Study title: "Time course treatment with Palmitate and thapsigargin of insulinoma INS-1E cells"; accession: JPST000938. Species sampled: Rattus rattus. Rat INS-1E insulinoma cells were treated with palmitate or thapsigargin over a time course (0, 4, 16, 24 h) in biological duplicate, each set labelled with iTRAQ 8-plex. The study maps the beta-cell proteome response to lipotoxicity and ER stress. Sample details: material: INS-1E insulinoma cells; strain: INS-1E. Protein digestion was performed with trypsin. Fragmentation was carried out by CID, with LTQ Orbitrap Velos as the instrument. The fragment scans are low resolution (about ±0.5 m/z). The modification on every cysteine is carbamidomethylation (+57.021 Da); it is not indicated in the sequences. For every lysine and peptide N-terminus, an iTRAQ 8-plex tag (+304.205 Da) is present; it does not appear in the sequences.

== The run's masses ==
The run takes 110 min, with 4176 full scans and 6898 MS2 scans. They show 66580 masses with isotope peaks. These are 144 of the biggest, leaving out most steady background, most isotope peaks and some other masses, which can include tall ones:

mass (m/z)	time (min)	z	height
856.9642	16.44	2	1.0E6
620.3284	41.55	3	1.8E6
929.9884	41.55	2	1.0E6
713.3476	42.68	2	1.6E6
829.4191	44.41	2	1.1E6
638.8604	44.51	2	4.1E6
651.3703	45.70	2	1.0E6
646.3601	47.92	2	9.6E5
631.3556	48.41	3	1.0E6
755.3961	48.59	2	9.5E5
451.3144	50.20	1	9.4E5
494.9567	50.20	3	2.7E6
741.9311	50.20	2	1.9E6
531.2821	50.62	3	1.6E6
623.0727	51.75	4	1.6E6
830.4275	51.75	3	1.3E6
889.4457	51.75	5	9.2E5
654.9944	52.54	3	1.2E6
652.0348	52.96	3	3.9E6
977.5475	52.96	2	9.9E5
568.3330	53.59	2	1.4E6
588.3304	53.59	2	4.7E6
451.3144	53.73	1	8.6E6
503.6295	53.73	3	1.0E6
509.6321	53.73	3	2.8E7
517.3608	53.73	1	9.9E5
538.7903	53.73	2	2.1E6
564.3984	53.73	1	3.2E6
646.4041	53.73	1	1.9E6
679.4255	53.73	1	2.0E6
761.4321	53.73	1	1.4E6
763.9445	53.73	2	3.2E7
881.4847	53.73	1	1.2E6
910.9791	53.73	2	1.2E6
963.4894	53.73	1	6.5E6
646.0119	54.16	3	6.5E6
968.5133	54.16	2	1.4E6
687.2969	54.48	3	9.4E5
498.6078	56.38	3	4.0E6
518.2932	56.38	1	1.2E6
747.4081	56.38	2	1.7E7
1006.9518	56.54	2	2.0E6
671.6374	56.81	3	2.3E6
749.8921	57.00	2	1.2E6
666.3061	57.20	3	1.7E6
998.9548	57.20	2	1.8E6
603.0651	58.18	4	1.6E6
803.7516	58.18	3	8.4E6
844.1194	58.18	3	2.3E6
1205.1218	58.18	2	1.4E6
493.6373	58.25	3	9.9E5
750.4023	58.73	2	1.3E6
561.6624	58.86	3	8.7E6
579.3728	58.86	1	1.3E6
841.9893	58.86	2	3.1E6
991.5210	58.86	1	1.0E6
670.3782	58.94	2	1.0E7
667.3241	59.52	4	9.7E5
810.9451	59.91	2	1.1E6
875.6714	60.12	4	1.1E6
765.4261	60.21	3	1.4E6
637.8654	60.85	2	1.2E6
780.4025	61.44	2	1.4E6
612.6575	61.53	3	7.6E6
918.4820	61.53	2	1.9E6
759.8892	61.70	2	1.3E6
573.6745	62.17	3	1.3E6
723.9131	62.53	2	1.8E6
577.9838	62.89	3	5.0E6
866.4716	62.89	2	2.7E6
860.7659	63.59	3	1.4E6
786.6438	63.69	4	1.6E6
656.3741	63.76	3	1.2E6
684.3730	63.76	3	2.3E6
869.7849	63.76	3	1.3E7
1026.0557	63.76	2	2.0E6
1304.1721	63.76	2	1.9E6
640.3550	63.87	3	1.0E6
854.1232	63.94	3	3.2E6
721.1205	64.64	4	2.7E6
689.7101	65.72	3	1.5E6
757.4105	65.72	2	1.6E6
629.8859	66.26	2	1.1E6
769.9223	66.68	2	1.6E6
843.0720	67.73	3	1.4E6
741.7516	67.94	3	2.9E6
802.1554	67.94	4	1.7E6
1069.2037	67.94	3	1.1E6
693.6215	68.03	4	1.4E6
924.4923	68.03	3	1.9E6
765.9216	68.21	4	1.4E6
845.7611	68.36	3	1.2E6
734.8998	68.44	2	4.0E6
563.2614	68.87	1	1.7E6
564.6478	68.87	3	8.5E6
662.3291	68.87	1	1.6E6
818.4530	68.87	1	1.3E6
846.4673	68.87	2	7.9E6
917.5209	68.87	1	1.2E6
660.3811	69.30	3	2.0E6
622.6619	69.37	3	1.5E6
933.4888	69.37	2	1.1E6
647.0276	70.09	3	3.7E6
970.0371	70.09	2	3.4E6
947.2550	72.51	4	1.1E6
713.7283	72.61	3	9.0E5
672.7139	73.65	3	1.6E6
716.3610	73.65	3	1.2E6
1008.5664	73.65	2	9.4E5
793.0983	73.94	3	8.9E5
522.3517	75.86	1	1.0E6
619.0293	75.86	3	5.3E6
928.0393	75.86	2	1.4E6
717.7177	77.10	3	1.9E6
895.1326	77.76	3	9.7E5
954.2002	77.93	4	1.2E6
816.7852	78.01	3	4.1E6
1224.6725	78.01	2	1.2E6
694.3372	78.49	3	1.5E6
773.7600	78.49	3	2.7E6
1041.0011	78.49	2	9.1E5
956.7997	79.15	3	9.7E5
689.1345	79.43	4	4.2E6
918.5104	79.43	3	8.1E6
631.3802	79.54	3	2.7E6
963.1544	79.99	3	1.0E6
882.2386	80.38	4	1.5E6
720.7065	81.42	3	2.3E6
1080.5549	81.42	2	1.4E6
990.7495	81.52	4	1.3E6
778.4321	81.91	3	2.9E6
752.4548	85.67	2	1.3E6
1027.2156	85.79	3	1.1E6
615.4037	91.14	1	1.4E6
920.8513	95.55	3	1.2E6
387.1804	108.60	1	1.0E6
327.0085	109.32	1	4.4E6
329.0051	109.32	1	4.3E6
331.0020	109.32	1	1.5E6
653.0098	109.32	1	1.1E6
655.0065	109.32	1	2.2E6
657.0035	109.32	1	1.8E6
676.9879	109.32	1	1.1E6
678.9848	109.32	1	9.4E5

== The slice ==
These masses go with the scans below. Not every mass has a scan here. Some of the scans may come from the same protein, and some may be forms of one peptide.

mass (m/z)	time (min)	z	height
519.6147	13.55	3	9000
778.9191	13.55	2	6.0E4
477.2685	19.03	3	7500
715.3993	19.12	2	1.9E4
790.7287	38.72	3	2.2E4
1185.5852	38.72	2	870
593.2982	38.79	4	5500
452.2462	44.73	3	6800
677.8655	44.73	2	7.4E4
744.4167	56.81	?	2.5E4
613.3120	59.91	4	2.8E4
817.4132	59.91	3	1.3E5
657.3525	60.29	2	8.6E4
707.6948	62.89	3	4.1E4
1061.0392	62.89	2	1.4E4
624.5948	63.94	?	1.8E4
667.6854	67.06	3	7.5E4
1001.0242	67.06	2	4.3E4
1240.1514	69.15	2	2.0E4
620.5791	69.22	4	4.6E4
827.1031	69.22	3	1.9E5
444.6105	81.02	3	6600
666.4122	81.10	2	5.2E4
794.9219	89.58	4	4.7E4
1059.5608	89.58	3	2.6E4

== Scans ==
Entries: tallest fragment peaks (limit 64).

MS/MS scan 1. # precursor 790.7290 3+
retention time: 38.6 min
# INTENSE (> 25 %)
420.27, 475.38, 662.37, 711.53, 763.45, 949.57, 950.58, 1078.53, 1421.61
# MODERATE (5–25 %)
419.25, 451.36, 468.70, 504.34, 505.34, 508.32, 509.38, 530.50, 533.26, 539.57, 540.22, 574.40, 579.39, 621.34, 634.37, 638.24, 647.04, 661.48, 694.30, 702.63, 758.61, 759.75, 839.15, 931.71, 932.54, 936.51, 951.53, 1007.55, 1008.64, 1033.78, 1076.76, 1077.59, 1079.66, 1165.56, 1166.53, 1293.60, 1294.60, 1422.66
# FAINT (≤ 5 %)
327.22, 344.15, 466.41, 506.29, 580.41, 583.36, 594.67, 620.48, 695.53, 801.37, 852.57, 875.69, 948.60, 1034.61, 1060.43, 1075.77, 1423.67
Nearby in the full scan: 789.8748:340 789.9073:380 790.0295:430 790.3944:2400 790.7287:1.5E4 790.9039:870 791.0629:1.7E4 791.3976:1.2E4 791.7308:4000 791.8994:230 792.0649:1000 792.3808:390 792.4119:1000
Best match: NSDPW[Dioxidation]AASQQPASDAGK (prob. 0.85)
From: Epsin-2 (Epn2, Q9Z1Z3, Rattus norvegicus)
Labelled peaks:
m/z 949.57: y7
m/z 711.53: b10++
m/z 950.58: y7 M+1
m/z 1078.53: b7
m/z 763.45: y5-H2O
m/z 1421.61: b10
m/z 475.38: y7++
m/z 508.32: y2
m/z 694.30: y4
m/z 504.34: b6++
m/z 1422.66: b10 M+1
m/z 621.34: b3
m/z 1007.55: b6
m/z 539.57: y8++
m/z 579.39: y3
m/z 1079.66: b7 M+1
m/z 1165.56: b8
m/z 702.63: b10-H2O++
m/z 647.04: y10++
m/z 419.25: b1
m/z 1293.60: b9
m/z 451.36: y1
m/z 839.15: b13++
m/z 574.40: b8-H2O++
m/z 509.38: y2 M+1
m/z 1166.53: b8 M+1
m/z 1008.64: b6 M+1
m/z 936.51: b5
m/z 1294.60: b9 M+1
m/z 583.36: b8++
m/z 852.57: y6
m/z 875.69: y14++
m/z 580.41: y3 M+1

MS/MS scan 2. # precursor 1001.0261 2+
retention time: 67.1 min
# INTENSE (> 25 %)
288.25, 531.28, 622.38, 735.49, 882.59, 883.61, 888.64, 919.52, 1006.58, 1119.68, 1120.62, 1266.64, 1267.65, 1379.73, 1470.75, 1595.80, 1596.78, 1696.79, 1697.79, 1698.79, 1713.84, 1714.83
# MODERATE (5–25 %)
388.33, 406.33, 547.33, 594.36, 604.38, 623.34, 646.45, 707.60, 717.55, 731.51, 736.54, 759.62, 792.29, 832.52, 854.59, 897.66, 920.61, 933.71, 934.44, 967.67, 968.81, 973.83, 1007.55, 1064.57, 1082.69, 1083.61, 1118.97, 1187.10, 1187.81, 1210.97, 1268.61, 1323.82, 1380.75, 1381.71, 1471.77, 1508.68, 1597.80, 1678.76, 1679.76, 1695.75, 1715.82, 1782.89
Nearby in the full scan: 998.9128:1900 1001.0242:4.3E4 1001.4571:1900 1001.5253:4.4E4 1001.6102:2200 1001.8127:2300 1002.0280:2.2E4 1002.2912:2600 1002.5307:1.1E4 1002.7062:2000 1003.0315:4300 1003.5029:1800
Best match: TSEIFLSSTAEGADLR (prob. 0.99)
From: K Homology domain-containing protein (Ankhd1, A0ABK0LAD1, Rattus norvegicus)
Labelled peaks:
m/z 1713.84: b14
m/z 882.59: b5
m/z 1266.64: y12
m/z 622.38: b3
m/z 1714.83: b14 M+1
m/z 735.49: b4
m/z 1119.68: y11
m/z 288.25: y2
m/z 1267.65: y12 M+1
m/z 1006.58: y10
m/z 1595.80: y15
m/z 1379.73: y13
m/z 919.52: y9
m/z 883.61: b5 M+1
m/z 1120.62: y11 M+1
m/z 1596.78: y15 M+1
m/z 531.28: y5
m/z 1470.75: b11
m/z 1380.75: y13 M+1
m/z 832.52: y8
m/z 1508.68: y14
m/z 1007.55: y10 M+1
m/z 1082.69: b7
m/z 1471.77: b11 M+1
m/z 604.38: b3-H2O
m/z 1064.57: b7-H2O
m/z 736.54: b4 M+1
m/z 731.51: y7
m/z 854.59: a5
m/z 717.55: b4-H2O
m/z 920.61: y9 M+1
m/z 1083.61: b7 M+1
m/z 406.33: b1
m/z 623.34: b3 M+1
m/z 1323.82: b10-H2O
m/z 967.67: a6
m/z 594.36: a3

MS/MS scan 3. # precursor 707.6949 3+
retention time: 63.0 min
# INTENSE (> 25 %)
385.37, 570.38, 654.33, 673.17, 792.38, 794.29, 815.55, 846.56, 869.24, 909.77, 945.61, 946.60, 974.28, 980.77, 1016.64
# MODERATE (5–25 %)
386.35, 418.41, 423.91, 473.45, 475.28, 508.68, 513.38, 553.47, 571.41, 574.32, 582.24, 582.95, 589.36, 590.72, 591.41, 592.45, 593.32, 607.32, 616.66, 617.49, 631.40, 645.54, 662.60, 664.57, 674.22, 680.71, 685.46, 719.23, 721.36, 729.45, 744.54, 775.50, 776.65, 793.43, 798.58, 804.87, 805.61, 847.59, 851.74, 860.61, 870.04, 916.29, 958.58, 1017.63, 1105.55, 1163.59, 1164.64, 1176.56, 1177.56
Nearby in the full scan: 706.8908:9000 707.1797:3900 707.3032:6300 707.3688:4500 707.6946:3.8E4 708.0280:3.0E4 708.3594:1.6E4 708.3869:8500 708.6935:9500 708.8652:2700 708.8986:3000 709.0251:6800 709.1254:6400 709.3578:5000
Best match: LNDQAVAM[Oxidation]CLDGQPLR (prob. 0.99)
From: NBAS subunit of NRZ tethering complex (Nbas, F1M0U5, Rattus norvegicus)
Labelled peaks:
m/z 385.37: y3
m/z 945.61: b6
m/z 869.24: b13++
m/z 570.38: y5
m/z 846.56: b5
m/z 946.60: b6 M+1
m/z 974.28: b15++
m/z 1016.64: b7
m/z 386.35: y3 M+1
m/z 776.65: b11++
m/z 685.46: y6
m/z 775.50: b4
m/z 571.41: y5 M+1
m/z 1163.59: b8
m/z 847.59: b5 M+1
m/z 1017.63: b7 M+1
m/z 958.58: y8
m/z 418.41: b1
m/z 798.58: y7
m/z 1164.64: b8 M+1
m/z 1176.56: y10
m/z 513.38: y4
m/z 719.23: b10++
m/z 1105.55: y9
m/z 1177.56: y10 M+1
m/z 804.87: b12++
m/z 662.60: b9++

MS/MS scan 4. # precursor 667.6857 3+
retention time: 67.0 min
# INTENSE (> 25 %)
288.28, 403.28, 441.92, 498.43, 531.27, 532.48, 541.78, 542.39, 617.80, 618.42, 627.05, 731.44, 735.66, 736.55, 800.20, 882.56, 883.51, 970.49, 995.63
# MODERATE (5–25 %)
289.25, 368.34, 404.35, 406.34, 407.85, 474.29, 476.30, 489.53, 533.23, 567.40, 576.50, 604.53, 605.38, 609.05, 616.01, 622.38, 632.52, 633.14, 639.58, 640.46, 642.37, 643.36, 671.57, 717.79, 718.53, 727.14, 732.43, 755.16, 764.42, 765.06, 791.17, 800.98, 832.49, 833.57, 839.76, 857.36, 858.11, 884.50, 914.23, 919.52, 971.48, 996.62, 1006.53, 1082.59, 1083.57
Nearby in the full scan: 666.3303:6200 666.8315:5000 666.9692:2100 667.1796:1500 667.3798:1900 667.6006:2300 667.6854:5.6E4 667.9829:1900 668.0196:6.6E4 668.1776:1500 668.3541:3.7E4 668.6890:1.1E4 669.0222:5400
Same neutral mass as scan 2, at another charge and at about the same time. The peaks in common include that scan's b5, b7, y2, y5, y7, y8, y9 and y10.
Best match: TSEIFLSSTAEGADLR (prob. 0.99)
From: K Homology domain-containing protein (Ankhd1, A0ABK0LAD1, Rattus norvegicus)
Labelled peaks:
m/z 531.27: y5
m/z 627.05: b9-H2O++
m/z 882.56: b5
m/z 731.44: y7
m/z 800.20: b13++
m/z 288.28: y2
m/z 995.63: b6
m/z 403.28: y3
m/z 642.37: y6-H2O
m/z 832.49: y8
m/z 732.43: y7 M+1
m/z 914.23: b15++
m/z 1082.59: b7
m/z 996.62: b6 M+1
m/z 576.50: b8-H2O++
m/z 474.29: y4
m/z 919.52: y9
m/z 764.42: b12++
m/z 727.14: b11-H2O++
m/z 622.38: b3
m/z 1083.57: b7 M+1
m/z 1006.53: y10
m/z 857.36: b14++
m/z 407.85: y8-H2O++
m/z 833.57: y8 M+1
m/z 604.53: b3-H2O
m/z 755.16: y14++
m/z 791.17: b13-H2O++
m/z 476.30: b2-NH3
m/z 404.35: y3 M+1
m/z 671.57: b10++
m/z 368.34: b4++
m/z 406.34: b1

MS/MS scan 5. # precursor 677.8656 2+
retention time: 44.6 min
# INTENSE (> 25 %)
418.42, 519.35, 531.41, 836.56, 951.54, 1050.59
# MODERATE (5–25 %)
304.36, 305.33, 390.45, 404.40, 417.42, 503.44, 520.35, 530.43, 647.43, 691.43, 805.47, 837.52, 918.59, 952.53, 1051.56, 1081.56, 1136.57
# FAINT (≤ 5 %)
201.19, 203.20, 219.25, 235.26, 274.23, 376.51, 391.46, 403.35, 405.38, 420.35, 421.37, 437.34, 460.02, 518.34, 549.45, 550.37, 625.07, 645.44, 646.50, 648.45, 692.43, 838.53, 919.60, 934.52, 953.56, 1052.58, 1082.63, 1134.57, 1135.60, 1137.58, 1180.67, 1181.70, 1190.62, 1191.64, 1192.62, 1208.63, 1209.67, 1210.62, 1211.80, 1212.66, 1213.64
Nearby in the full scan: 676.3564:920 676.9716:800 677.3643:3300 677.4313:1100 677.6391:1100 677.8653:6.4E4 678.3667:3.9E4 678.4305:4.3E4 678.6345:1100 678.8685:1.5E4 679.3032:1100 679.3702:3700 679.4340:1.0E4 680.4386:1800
Best match: VDGDNIYVR (prob. 0.99)
From: Erythrocyte membrane protein band 4.1-like 2 (Epb41l2, A0A0G2K162, Rattus norvegicus)
Labelled peaks:
m/z 836.56: y7
m/z 519.35: b2
m/z 951.54: y8
m/z 837.52: y7 M+1
m/z 404.40: b1
m/z 691.43: b4
m/z 390.45: y6++
m/z 952.53: y8 M+1
m/z 647.43: y5-NH3
m/z 520.35: b2 M+1
m/z 918.59: b6
m/z 805.47: b5
m/z 1081.56: b7
m/z 420.35: y3-NH3
m/z 692.43: b4 M+1
m/z 646.50: y5-H2O
m/z 919.60: b6 M+1
m/z 437.34: y3
m/z 1180.67: b8
m/z 405.38: b1 M+1
m/z 648.45: y5-NH3 M+1
m/z 1082.63: b7 M+1
m/z 421.37: y3-NH3 M+1
m/z 1181.70: b8 M+1
m/z 274.23: y2

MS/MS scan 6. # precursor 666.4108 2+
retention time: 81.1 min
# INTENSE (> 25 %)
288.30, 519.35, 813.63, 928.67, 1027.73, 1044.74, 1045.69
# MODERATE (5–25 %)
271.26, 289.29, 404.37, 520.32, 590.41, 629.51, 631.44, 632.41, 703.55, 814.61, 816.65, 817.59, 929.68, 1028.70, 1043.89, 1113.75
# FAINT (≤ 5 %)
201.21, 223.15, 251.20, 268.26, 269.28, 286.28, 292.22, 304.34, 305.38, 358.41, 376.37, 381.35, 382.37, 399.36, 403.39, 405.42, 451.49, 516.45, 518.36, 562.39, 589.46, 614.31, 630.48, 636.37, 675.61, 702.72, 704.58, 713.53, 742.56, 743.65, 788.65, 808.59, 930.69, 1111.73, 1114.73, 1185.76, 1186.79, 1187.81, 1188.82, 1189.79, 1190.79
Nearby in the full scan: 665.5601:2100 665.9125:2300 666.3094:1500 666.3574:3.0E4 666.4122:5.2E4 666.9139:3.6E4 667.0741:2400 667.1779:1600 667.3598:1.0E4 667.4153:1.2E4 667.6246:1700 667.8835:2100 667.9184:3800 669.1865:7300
Best match: VDALLIDLR (prob. 0.99)
From: Mediator of RNA polymerase II transcription subunit 6 (Med6, A0ABZ3NNJ8, Rattus norvegicus)
Labelled peaks:
m/z 1044.74: b7
m/z 288.30: y2
m/z 519.35: b2
m/z 813.63: y7
m/z 1045.69: b7 M+1
m/z 928.67: y8
m/z 404.37: b1
m/z 816.65: b5
m/z 703.55: b4
m/z 814.61: y7 M+1
m/z 590.41: b3
m/z 271.26: y2-NH3
m/z 629.51: y5
m/z 817.59: b5 M+1
m/z 520.32: b2 M+1
m/z 742.56: y6
m/z 376.37: a1
m/z 403.39: y3
m/z 405.42: b1 M+1
m/z 704.58: b4 M+1
m/z 630.48: y5 M+1
m/z 788.65: a5
m/z 743.65: y6 M+1

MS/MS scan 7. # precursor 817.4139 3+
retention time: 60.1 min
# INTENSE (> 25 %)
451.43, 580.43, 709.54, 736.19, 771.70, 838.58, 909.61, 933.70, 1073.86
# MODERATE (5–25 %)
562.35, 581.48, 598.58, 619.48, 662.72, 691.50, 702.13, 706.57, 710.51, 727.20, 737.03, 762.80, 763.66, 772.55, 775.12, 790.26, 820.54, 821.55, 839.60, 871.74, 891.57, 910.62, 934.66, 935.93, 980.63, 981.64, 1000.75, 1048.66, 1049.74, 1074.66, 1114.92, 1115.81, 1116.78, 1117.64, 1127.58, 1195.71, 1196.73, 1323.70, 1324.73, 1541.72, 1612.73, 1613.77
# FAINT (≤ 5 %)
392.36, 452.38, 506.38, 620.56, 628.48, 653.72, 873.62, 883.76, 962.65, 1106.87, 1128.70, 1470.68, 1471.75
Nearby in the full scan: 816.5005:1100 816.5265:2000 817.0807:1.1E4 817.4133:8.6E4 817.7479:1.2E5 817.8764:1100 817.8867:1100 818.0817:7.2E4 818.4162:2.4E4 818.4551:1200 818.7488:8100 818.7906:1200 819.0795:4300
Best match: SNLSNIDFQM[Oxidation]AAEEEK (prob. 0.99)
From: Adenylosuccinate lyase (Adsl, A6HSY1, Rattus norvegicus)
Labelled peaks:
m/z 736.19: b10++
m/z 838.58: y4
m/z 709.54: y3
m/z 909.61: y5
m/z 933.70: b6
m/z 771.70: b11++
m/z 451.43: y1
m/z 580.43: y2
m/z 1048.66: b7
m/z 980.63: y6
m/z 934.66: b6 M+1
m/z 619.48: b3
m/z 1195.71: b8
m/z 727.20: b10-H2O++
m/z 910.62: y5 M+1
m/z 1323.70: b9
m/z 820.54: b5
m/z 839.60: y4 M+1
m/z 710.51: y3 M+1
m/z 1196.73: b8 M+1
m/z 691.50: y3-H2O
m/z 1049.74: b7 M+1
m/z 871.74: b13++
m/z 1000.75: b15++
m/z 981.64: y6 M+1
m/z 581.48: y2 M+1
m/z 1127.58: y7
m/z 1324.73: b9 M+1
m/z 935.93: b14++
m/z 706.57: b4
m/z 662.72: b9++
m/z 891.57: y5-H2O
m/z 702.13: y9++
m/z 598.58: b8++
m/z 1541.72: b11
m/z 506.38: b2
m/z 628.48: y8++
m/z 452.38: y1 M+1
m/z 1471.75: b10 M+1
m/z 620.56: b3 M+1
m/z 1128.70: y7 M+1
m/z 962.65: y6-H2O
m/z 392.36: b1
m/z 1470.68: b10

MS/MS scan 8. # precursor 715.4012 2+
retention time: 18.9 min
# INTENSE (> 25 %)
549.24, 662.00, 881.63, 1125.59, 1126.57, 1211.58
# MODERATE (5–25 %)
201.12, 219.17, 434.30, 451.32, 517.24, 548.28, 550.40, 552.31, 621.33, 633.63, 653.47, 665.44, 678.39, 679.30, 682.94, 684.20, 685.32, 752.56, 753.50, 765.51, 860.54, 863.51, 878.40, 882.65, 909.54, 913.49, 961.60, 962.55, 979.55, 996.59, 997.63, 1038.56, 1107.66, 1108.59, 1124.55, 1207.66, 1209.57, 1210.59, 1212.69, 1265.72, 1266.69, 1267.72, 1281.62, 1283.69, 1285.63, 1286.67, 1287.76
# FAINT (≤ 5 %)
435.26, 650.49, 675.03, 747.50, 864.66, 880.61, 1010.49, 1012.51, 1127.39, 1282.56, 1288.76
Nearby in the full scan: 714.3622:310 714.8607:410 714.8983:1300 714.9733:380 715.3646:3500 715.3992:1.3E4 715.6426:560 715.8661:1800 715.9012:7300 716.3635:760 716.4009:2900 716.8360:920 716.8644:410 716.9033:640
Best match: EDESLTK (prob. 0.99)
From: Rap2 interacting protein x, isoform CRA_c (Ripx, A6KKI6, Rattus norvegicus)
Labelled peaks:
m/z 549.24: b2
m/z 881.63: y5
m/z 678.39: b3
m/z 996.59: y6
m/z 434.30: b1
m/z 863.51: y5-H2O
m/z 997.63: y6 M+1
m/z 752.56: y4
m/z 552.31: y2
m/z 451.32: y1
m/z 550.40: b2 M+1
m/z 860.54: b5-H2O
m/z 878.40: b5
m/z 979.55: b6
m/z 961.60: b6-H2O
m/z 882.65: y5 M+1
m/z 665.44: y3
m/z 753.50: y4 M+1
m/z 679.30: b3 M+1
m/z 765.51: b4
m/z 962.55: b6-H2O M+1
m/z 747.50: b4-H2O
m/z 650.49: a3
m/z 864.66: y5-H2O M+1
m/z 435.26: b1 M+1

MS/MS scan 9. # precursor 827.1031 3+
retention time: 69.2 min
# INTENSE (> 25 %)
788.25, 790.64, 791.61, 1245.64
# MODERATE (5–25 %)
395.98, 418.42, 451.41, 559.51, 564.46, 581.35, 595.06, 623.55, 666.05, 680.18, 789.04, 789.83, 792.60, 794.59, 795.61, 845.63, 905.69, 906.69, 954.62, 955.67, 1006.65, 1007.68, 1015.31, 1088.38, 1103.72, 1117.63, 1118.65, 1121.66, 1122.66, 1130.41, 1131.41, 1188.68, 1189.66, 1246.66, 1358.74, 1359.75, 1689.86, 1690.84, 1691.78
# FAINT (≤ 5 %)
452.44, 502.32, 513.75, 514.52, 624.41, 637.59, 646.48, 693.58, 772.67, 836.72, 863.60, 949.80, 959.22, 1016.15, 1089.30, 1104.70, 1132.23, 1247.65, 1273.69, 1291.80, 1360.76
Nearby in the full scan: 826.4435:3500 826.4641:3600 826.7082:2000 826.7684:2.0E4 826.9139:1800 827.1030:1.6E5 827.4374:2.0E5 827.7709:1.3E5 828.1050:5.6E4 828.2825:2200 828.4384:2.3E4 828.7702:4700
Best match: LYGGVCYAGIDTDPELK (prob. 0.99)
From: Cytoplasmic polyadenylation element binding protein 4 (Cpeb4, A0A0G2K3Y6, Rattus norvegicus)
Labelled peaks:
m/z 790.64: y4
m/z 791.61: y4 M+1
m/z 1245.64: b9
m/z 788.25: b12++
m/z 623.55: b9++
m/z 905.69: y5
m/z 1121.66: y7
m/z 1246.66: b9 M+1
m/z 395.98: y4++
m/z 1006.65: y6
m/z 451.41: y1
m/z 1188.68: b8
m/z 794.59: b5
m/z 1689.86: b13
m/z 595.06: b8++
m/z 1122.66: y7 M+1
m/z 954.62: b6
m/z 1358.74: b10
m/z 564.46: y2
m/z 1117.63: b7
m/z 1690.84: b13 M+1
m/z 1189.66: b8 M+1
m/z 1103.72: y7-H2O
m/z 1015.31: b16++
m/z 1359.75: b10 M+1
m/z 418.42: b1
m/z 1118.65: b7 M+1
m/z 581.35: b2
m/z 906.69: y5 M+1
m/z 845.63: b13++
m/z 1007.68: y6 M+1
m/z 795.61: b5 M+1
m/z 955.67: b6 M+1
m/z 637.59: y9-H2O++
m/z 693.58: y3
m/z 452.44: y1 M+1
m/z 1291.80: y9
m/z 646.48: y9++

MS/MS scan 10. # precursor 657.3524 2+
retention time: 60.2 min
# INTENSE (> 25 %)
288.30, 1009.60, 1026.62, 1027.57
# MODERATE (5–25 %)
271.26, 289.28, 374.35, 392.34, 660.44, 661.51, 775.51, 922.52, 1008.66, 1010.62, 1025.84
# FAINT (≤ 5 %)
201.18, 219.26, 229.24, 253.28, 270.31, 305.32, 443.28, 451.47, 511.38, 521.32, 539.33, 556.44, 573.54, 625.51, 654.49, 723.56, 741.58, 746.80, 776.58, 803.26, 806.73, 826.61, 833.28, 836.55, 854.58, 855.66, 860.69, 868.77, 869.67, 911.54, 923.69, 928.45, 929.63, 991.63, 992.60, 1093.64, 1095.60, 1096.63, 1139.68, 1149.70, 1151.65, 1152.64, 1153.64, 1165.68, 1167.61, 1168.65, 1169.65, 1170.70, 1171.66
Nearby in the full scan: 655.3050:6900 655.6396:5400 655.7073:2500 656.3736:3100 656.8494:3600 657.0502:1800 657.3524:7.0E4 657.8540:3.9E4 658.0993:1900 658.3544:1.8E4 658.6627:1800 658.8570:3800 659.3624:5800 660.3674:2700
Best match: SFDSLGDLR (prob. 0.99)
From: Tyrosine-protein kinase (Tyk2, A0ABK0LYP8, Rattus norvegicus)
Labelled peaks:
m/z 1026.62: b7
m/z 288.30: y2
m/z 1027.57: b7 M+1
m/z 660.44: y6
m/z 922.52: y8
m/z 661.51: y6 M+1
m/z 1008.66: b7-H2O
m/z 271.26: y2-NH3
m/z 775.51: y7
m/z 392.34: b1
m/z 741.58: b4
m/z 854.58: b5
m/z 539.33: b2
m/z 923.69: y8 M+1
m/z 521.32: b2-H2O
m/z 654.49: b3
m/z 911.54: b6
m/z 1139.68: b8
m/z 511.38: a2
m/z 855.66: b5 M+1
m/z 776.58: y7 M+1

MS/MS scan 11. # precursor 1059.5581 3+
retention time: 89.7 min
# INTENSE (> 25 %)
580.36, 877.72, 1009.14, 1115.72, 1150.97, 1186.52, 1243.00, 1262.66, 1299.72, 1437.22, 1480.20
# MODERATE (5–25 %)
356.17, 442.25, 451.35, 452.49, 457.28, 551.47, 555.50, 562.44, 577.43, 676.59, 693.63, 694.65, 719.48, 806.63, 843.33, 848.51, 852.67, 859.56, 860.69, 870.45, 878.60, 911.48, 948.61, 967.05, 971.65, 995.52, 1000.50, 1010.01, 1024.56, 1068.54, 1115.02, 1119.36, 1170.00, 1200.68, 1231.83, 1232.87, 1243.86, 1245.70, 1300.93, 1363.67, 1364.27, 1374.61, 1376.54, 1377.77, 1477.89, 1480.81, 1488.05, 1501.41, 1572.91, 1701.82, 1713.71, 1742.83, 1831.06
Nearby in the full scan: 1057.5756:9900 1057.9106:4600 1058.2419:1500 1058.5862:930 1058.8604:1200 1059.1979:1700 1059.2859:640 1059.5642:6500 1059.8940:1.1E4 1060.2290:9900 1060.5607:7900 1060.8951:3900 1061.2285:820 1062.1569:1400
Best match: M[Oxidation]VYSTCSLNPVEDEAVIAALLEK (prob. 0.99)
From: tRNA (cytosine(34)-C(5))-methyltransferase (Nsun2, D4A3S8, Rattus norvegicus)
Labelled peaks:
m/z 1150.97: b18++
m/z 580.36: y2
m/z 1243.00: b20++
m/z 1186.52: b19++
m/z 1262.66: b8
m/z 1009.14: b15++
m/z 877.72: y5
m/z 693.63: y3
m/z 948.61: y6
m/z 451.35: y1
m/z 852.67: y13++
m/z 694.65: y3 M+1
m/z 1376.54: b9
m/z 1363.67: b22++ or y22++
m/z 806.63: y4
m/z 551.47: b2
m/z 676.59: y3-NH3
m/z 1115.02: b17++
m/z 562.44: y2-H2O
m/z 878.60: y5 M+1
m/z 1231.83: y9
m/z 1572.91: b11
m/z 1232.87: y9 M+1
m/z 1701.82: b12
m/z 860.69: y5-NH3
m/z 859.56: y5-H2O

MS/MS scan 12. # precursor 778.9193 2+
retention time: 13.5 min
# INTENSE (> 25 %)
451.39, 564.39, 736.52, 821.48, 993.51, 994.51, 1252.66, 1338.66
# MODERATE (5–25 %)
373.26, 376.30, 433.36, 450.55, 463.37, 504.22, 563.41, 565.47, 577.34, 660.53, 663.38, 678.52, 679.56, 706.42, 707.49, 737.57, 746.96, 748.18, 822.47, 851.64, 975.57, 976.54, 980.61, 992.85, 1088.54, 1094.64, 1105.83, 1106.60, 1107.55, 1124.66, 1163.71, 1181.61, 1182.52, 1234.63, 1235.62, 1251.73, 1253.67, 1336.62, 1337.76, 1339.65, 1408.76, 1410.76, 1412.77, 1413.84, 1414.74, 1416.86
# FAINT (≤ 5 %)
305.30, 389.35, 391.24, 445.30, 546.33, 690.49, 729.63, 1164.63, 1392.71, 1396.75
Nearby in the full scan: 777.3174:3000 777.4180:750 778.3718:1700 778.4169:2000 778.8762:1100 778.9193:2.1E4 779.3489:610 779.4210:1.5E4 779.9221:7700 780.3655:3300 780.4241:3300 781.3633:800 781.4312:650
Best match: ASNEDGDIK (prob. 0.99)
From: SUMO-activating enzyme subunit 2 (Uba2, B1WC32, Rattus norvegicus)
Labelled peaks:
m/z 993.51: b7
m/z 564.39: y2
m/z 821.48: b5
m/z 736.52: y4
m/z 994.51: b7 M+1
m/z 451.39: y1
m/z 1106.60: b8
m/z 1181.61: y8
m/z 376.30: b1
m/z 706.42: b4
m/z 822.47: b5 M+1
m/z 1094.64: y7
m/z 851.64: y5
m/z 565.47: y2 M+1
m/z 737.57: y4 M+1
m/z 433.36: y1-H2O
m/z 1107.55: b8 M+1
m/z 707.49: b4 M+1
m/z 1182.52: y8 M+1
m/z 1088.54: b8-H2O
m/z 976.54: b7-NH3
m/z 975.57: b7-H2O
m/z 1163.71: y8-H2O
m/z 463.37: b2
m/z 577.34: b3
m/z 980.61: y6
m/z 445.30: b2-H2O

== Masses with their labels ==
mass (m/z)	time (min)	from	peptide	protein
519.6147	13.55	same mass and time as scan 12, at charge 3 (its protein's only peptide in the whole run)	ASNEDGDIK	Uba2 (rests on one peptide)
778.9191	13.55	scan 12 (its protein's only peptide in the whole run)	ASNEDGDIK	Uba2 (rests on one peptide)
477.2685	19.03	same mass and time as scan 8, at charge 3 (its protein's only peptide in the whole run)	EDESLTK	Ripx (rests on one peptide)
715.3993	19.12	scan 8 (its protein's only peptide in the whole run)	EDESLTK	Ripx (rests on one peptide)
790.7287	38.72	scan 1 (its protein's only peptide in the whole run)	NSDPW[Dioxidation]AASQQPASDAGK	Epn2 (rests on one peptide)
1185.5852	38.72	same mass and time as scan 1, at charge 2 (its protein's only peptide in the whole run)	NSDPW[Dioxidation]AASQQPASDAGK	Epn2 (rests on one peptide)
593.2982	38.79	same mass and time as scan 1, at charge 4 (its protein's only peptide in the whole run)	NSDPW[Dioxidation]AASQQPASDAGK	Epn2 (rests on one peptide)
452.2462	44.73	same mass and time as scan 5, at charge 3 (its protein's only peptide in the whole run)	VDGDNIYVR	Epb41l2 (rests on one peptide)
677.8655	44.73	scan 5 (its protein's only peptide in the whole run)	VDGDNIYVR	Epb41l2 (rests on one peptide)
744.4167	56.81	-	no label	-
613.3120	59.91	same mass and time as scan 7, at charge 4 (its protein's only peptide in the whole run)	SNLSNIDFQM[Oxidation]AAEEEK	Adsl (rests on one peptide)
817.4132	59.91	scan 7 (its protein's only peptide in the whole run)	SNLSNIDFQM[Oxidation]AAEEEK	Adsl (rests on one peptide)
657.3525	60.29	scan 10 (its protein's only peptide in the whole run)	SFDSLGDLR	Tyk2 (rests on one peptide)
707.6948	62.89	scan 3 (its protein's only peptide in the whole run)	LNDQAVAM[Oxidation]CLDGQPLR	Nbas (rests on one peptide)
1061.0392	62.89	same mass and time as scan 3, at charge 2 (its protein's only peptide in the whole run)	LNDQAVAM[Oxidation]CLDGQPLR	Nbas (rests on one peptide)
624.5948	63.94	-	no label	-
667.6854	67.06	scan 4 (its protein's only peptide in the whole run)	TSEIFLSSTAEGADLR	Ankhd1 (rests on one peptide)
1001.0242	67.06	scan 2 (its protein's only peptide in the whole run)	TSEIFLSSTAEGADLR	Ankhd1 (rests on one peptide)
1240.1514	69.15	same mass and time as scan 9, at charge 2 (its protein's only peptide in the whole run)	LYGGVCYAGIDTDPELK	Cpeb4 (rests on one peptide)
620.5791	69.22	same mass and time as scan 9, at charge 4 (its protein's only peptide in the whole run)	LYGGVCYAGIDTDPELK	Cpeb4 (rests on one peptide)
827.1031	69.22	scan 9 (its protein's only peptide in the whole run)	LYGGVCYAGIDTDPELK	Cpeb4 (rests on one peptide)
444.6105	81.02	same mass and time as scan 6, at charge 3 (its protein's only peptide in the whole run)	VDALLIDLR	Med6 (rests on one peptide)
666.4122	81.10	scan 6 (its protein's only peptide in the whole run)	VDALLIDLR	Med6 (rests on one peptide)
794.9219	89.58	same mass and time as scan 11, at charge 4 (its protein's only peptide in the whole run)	M[Oxidation]VYSTCSLNPVEDEAVIAALLEK	Nsun2 (rests on one peptide)
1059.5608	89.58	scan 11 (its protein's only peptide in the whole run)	M[Oxidation]VYSTCSLNPVEDEAVIAALLEK	Nsun2 (rests on one peptide)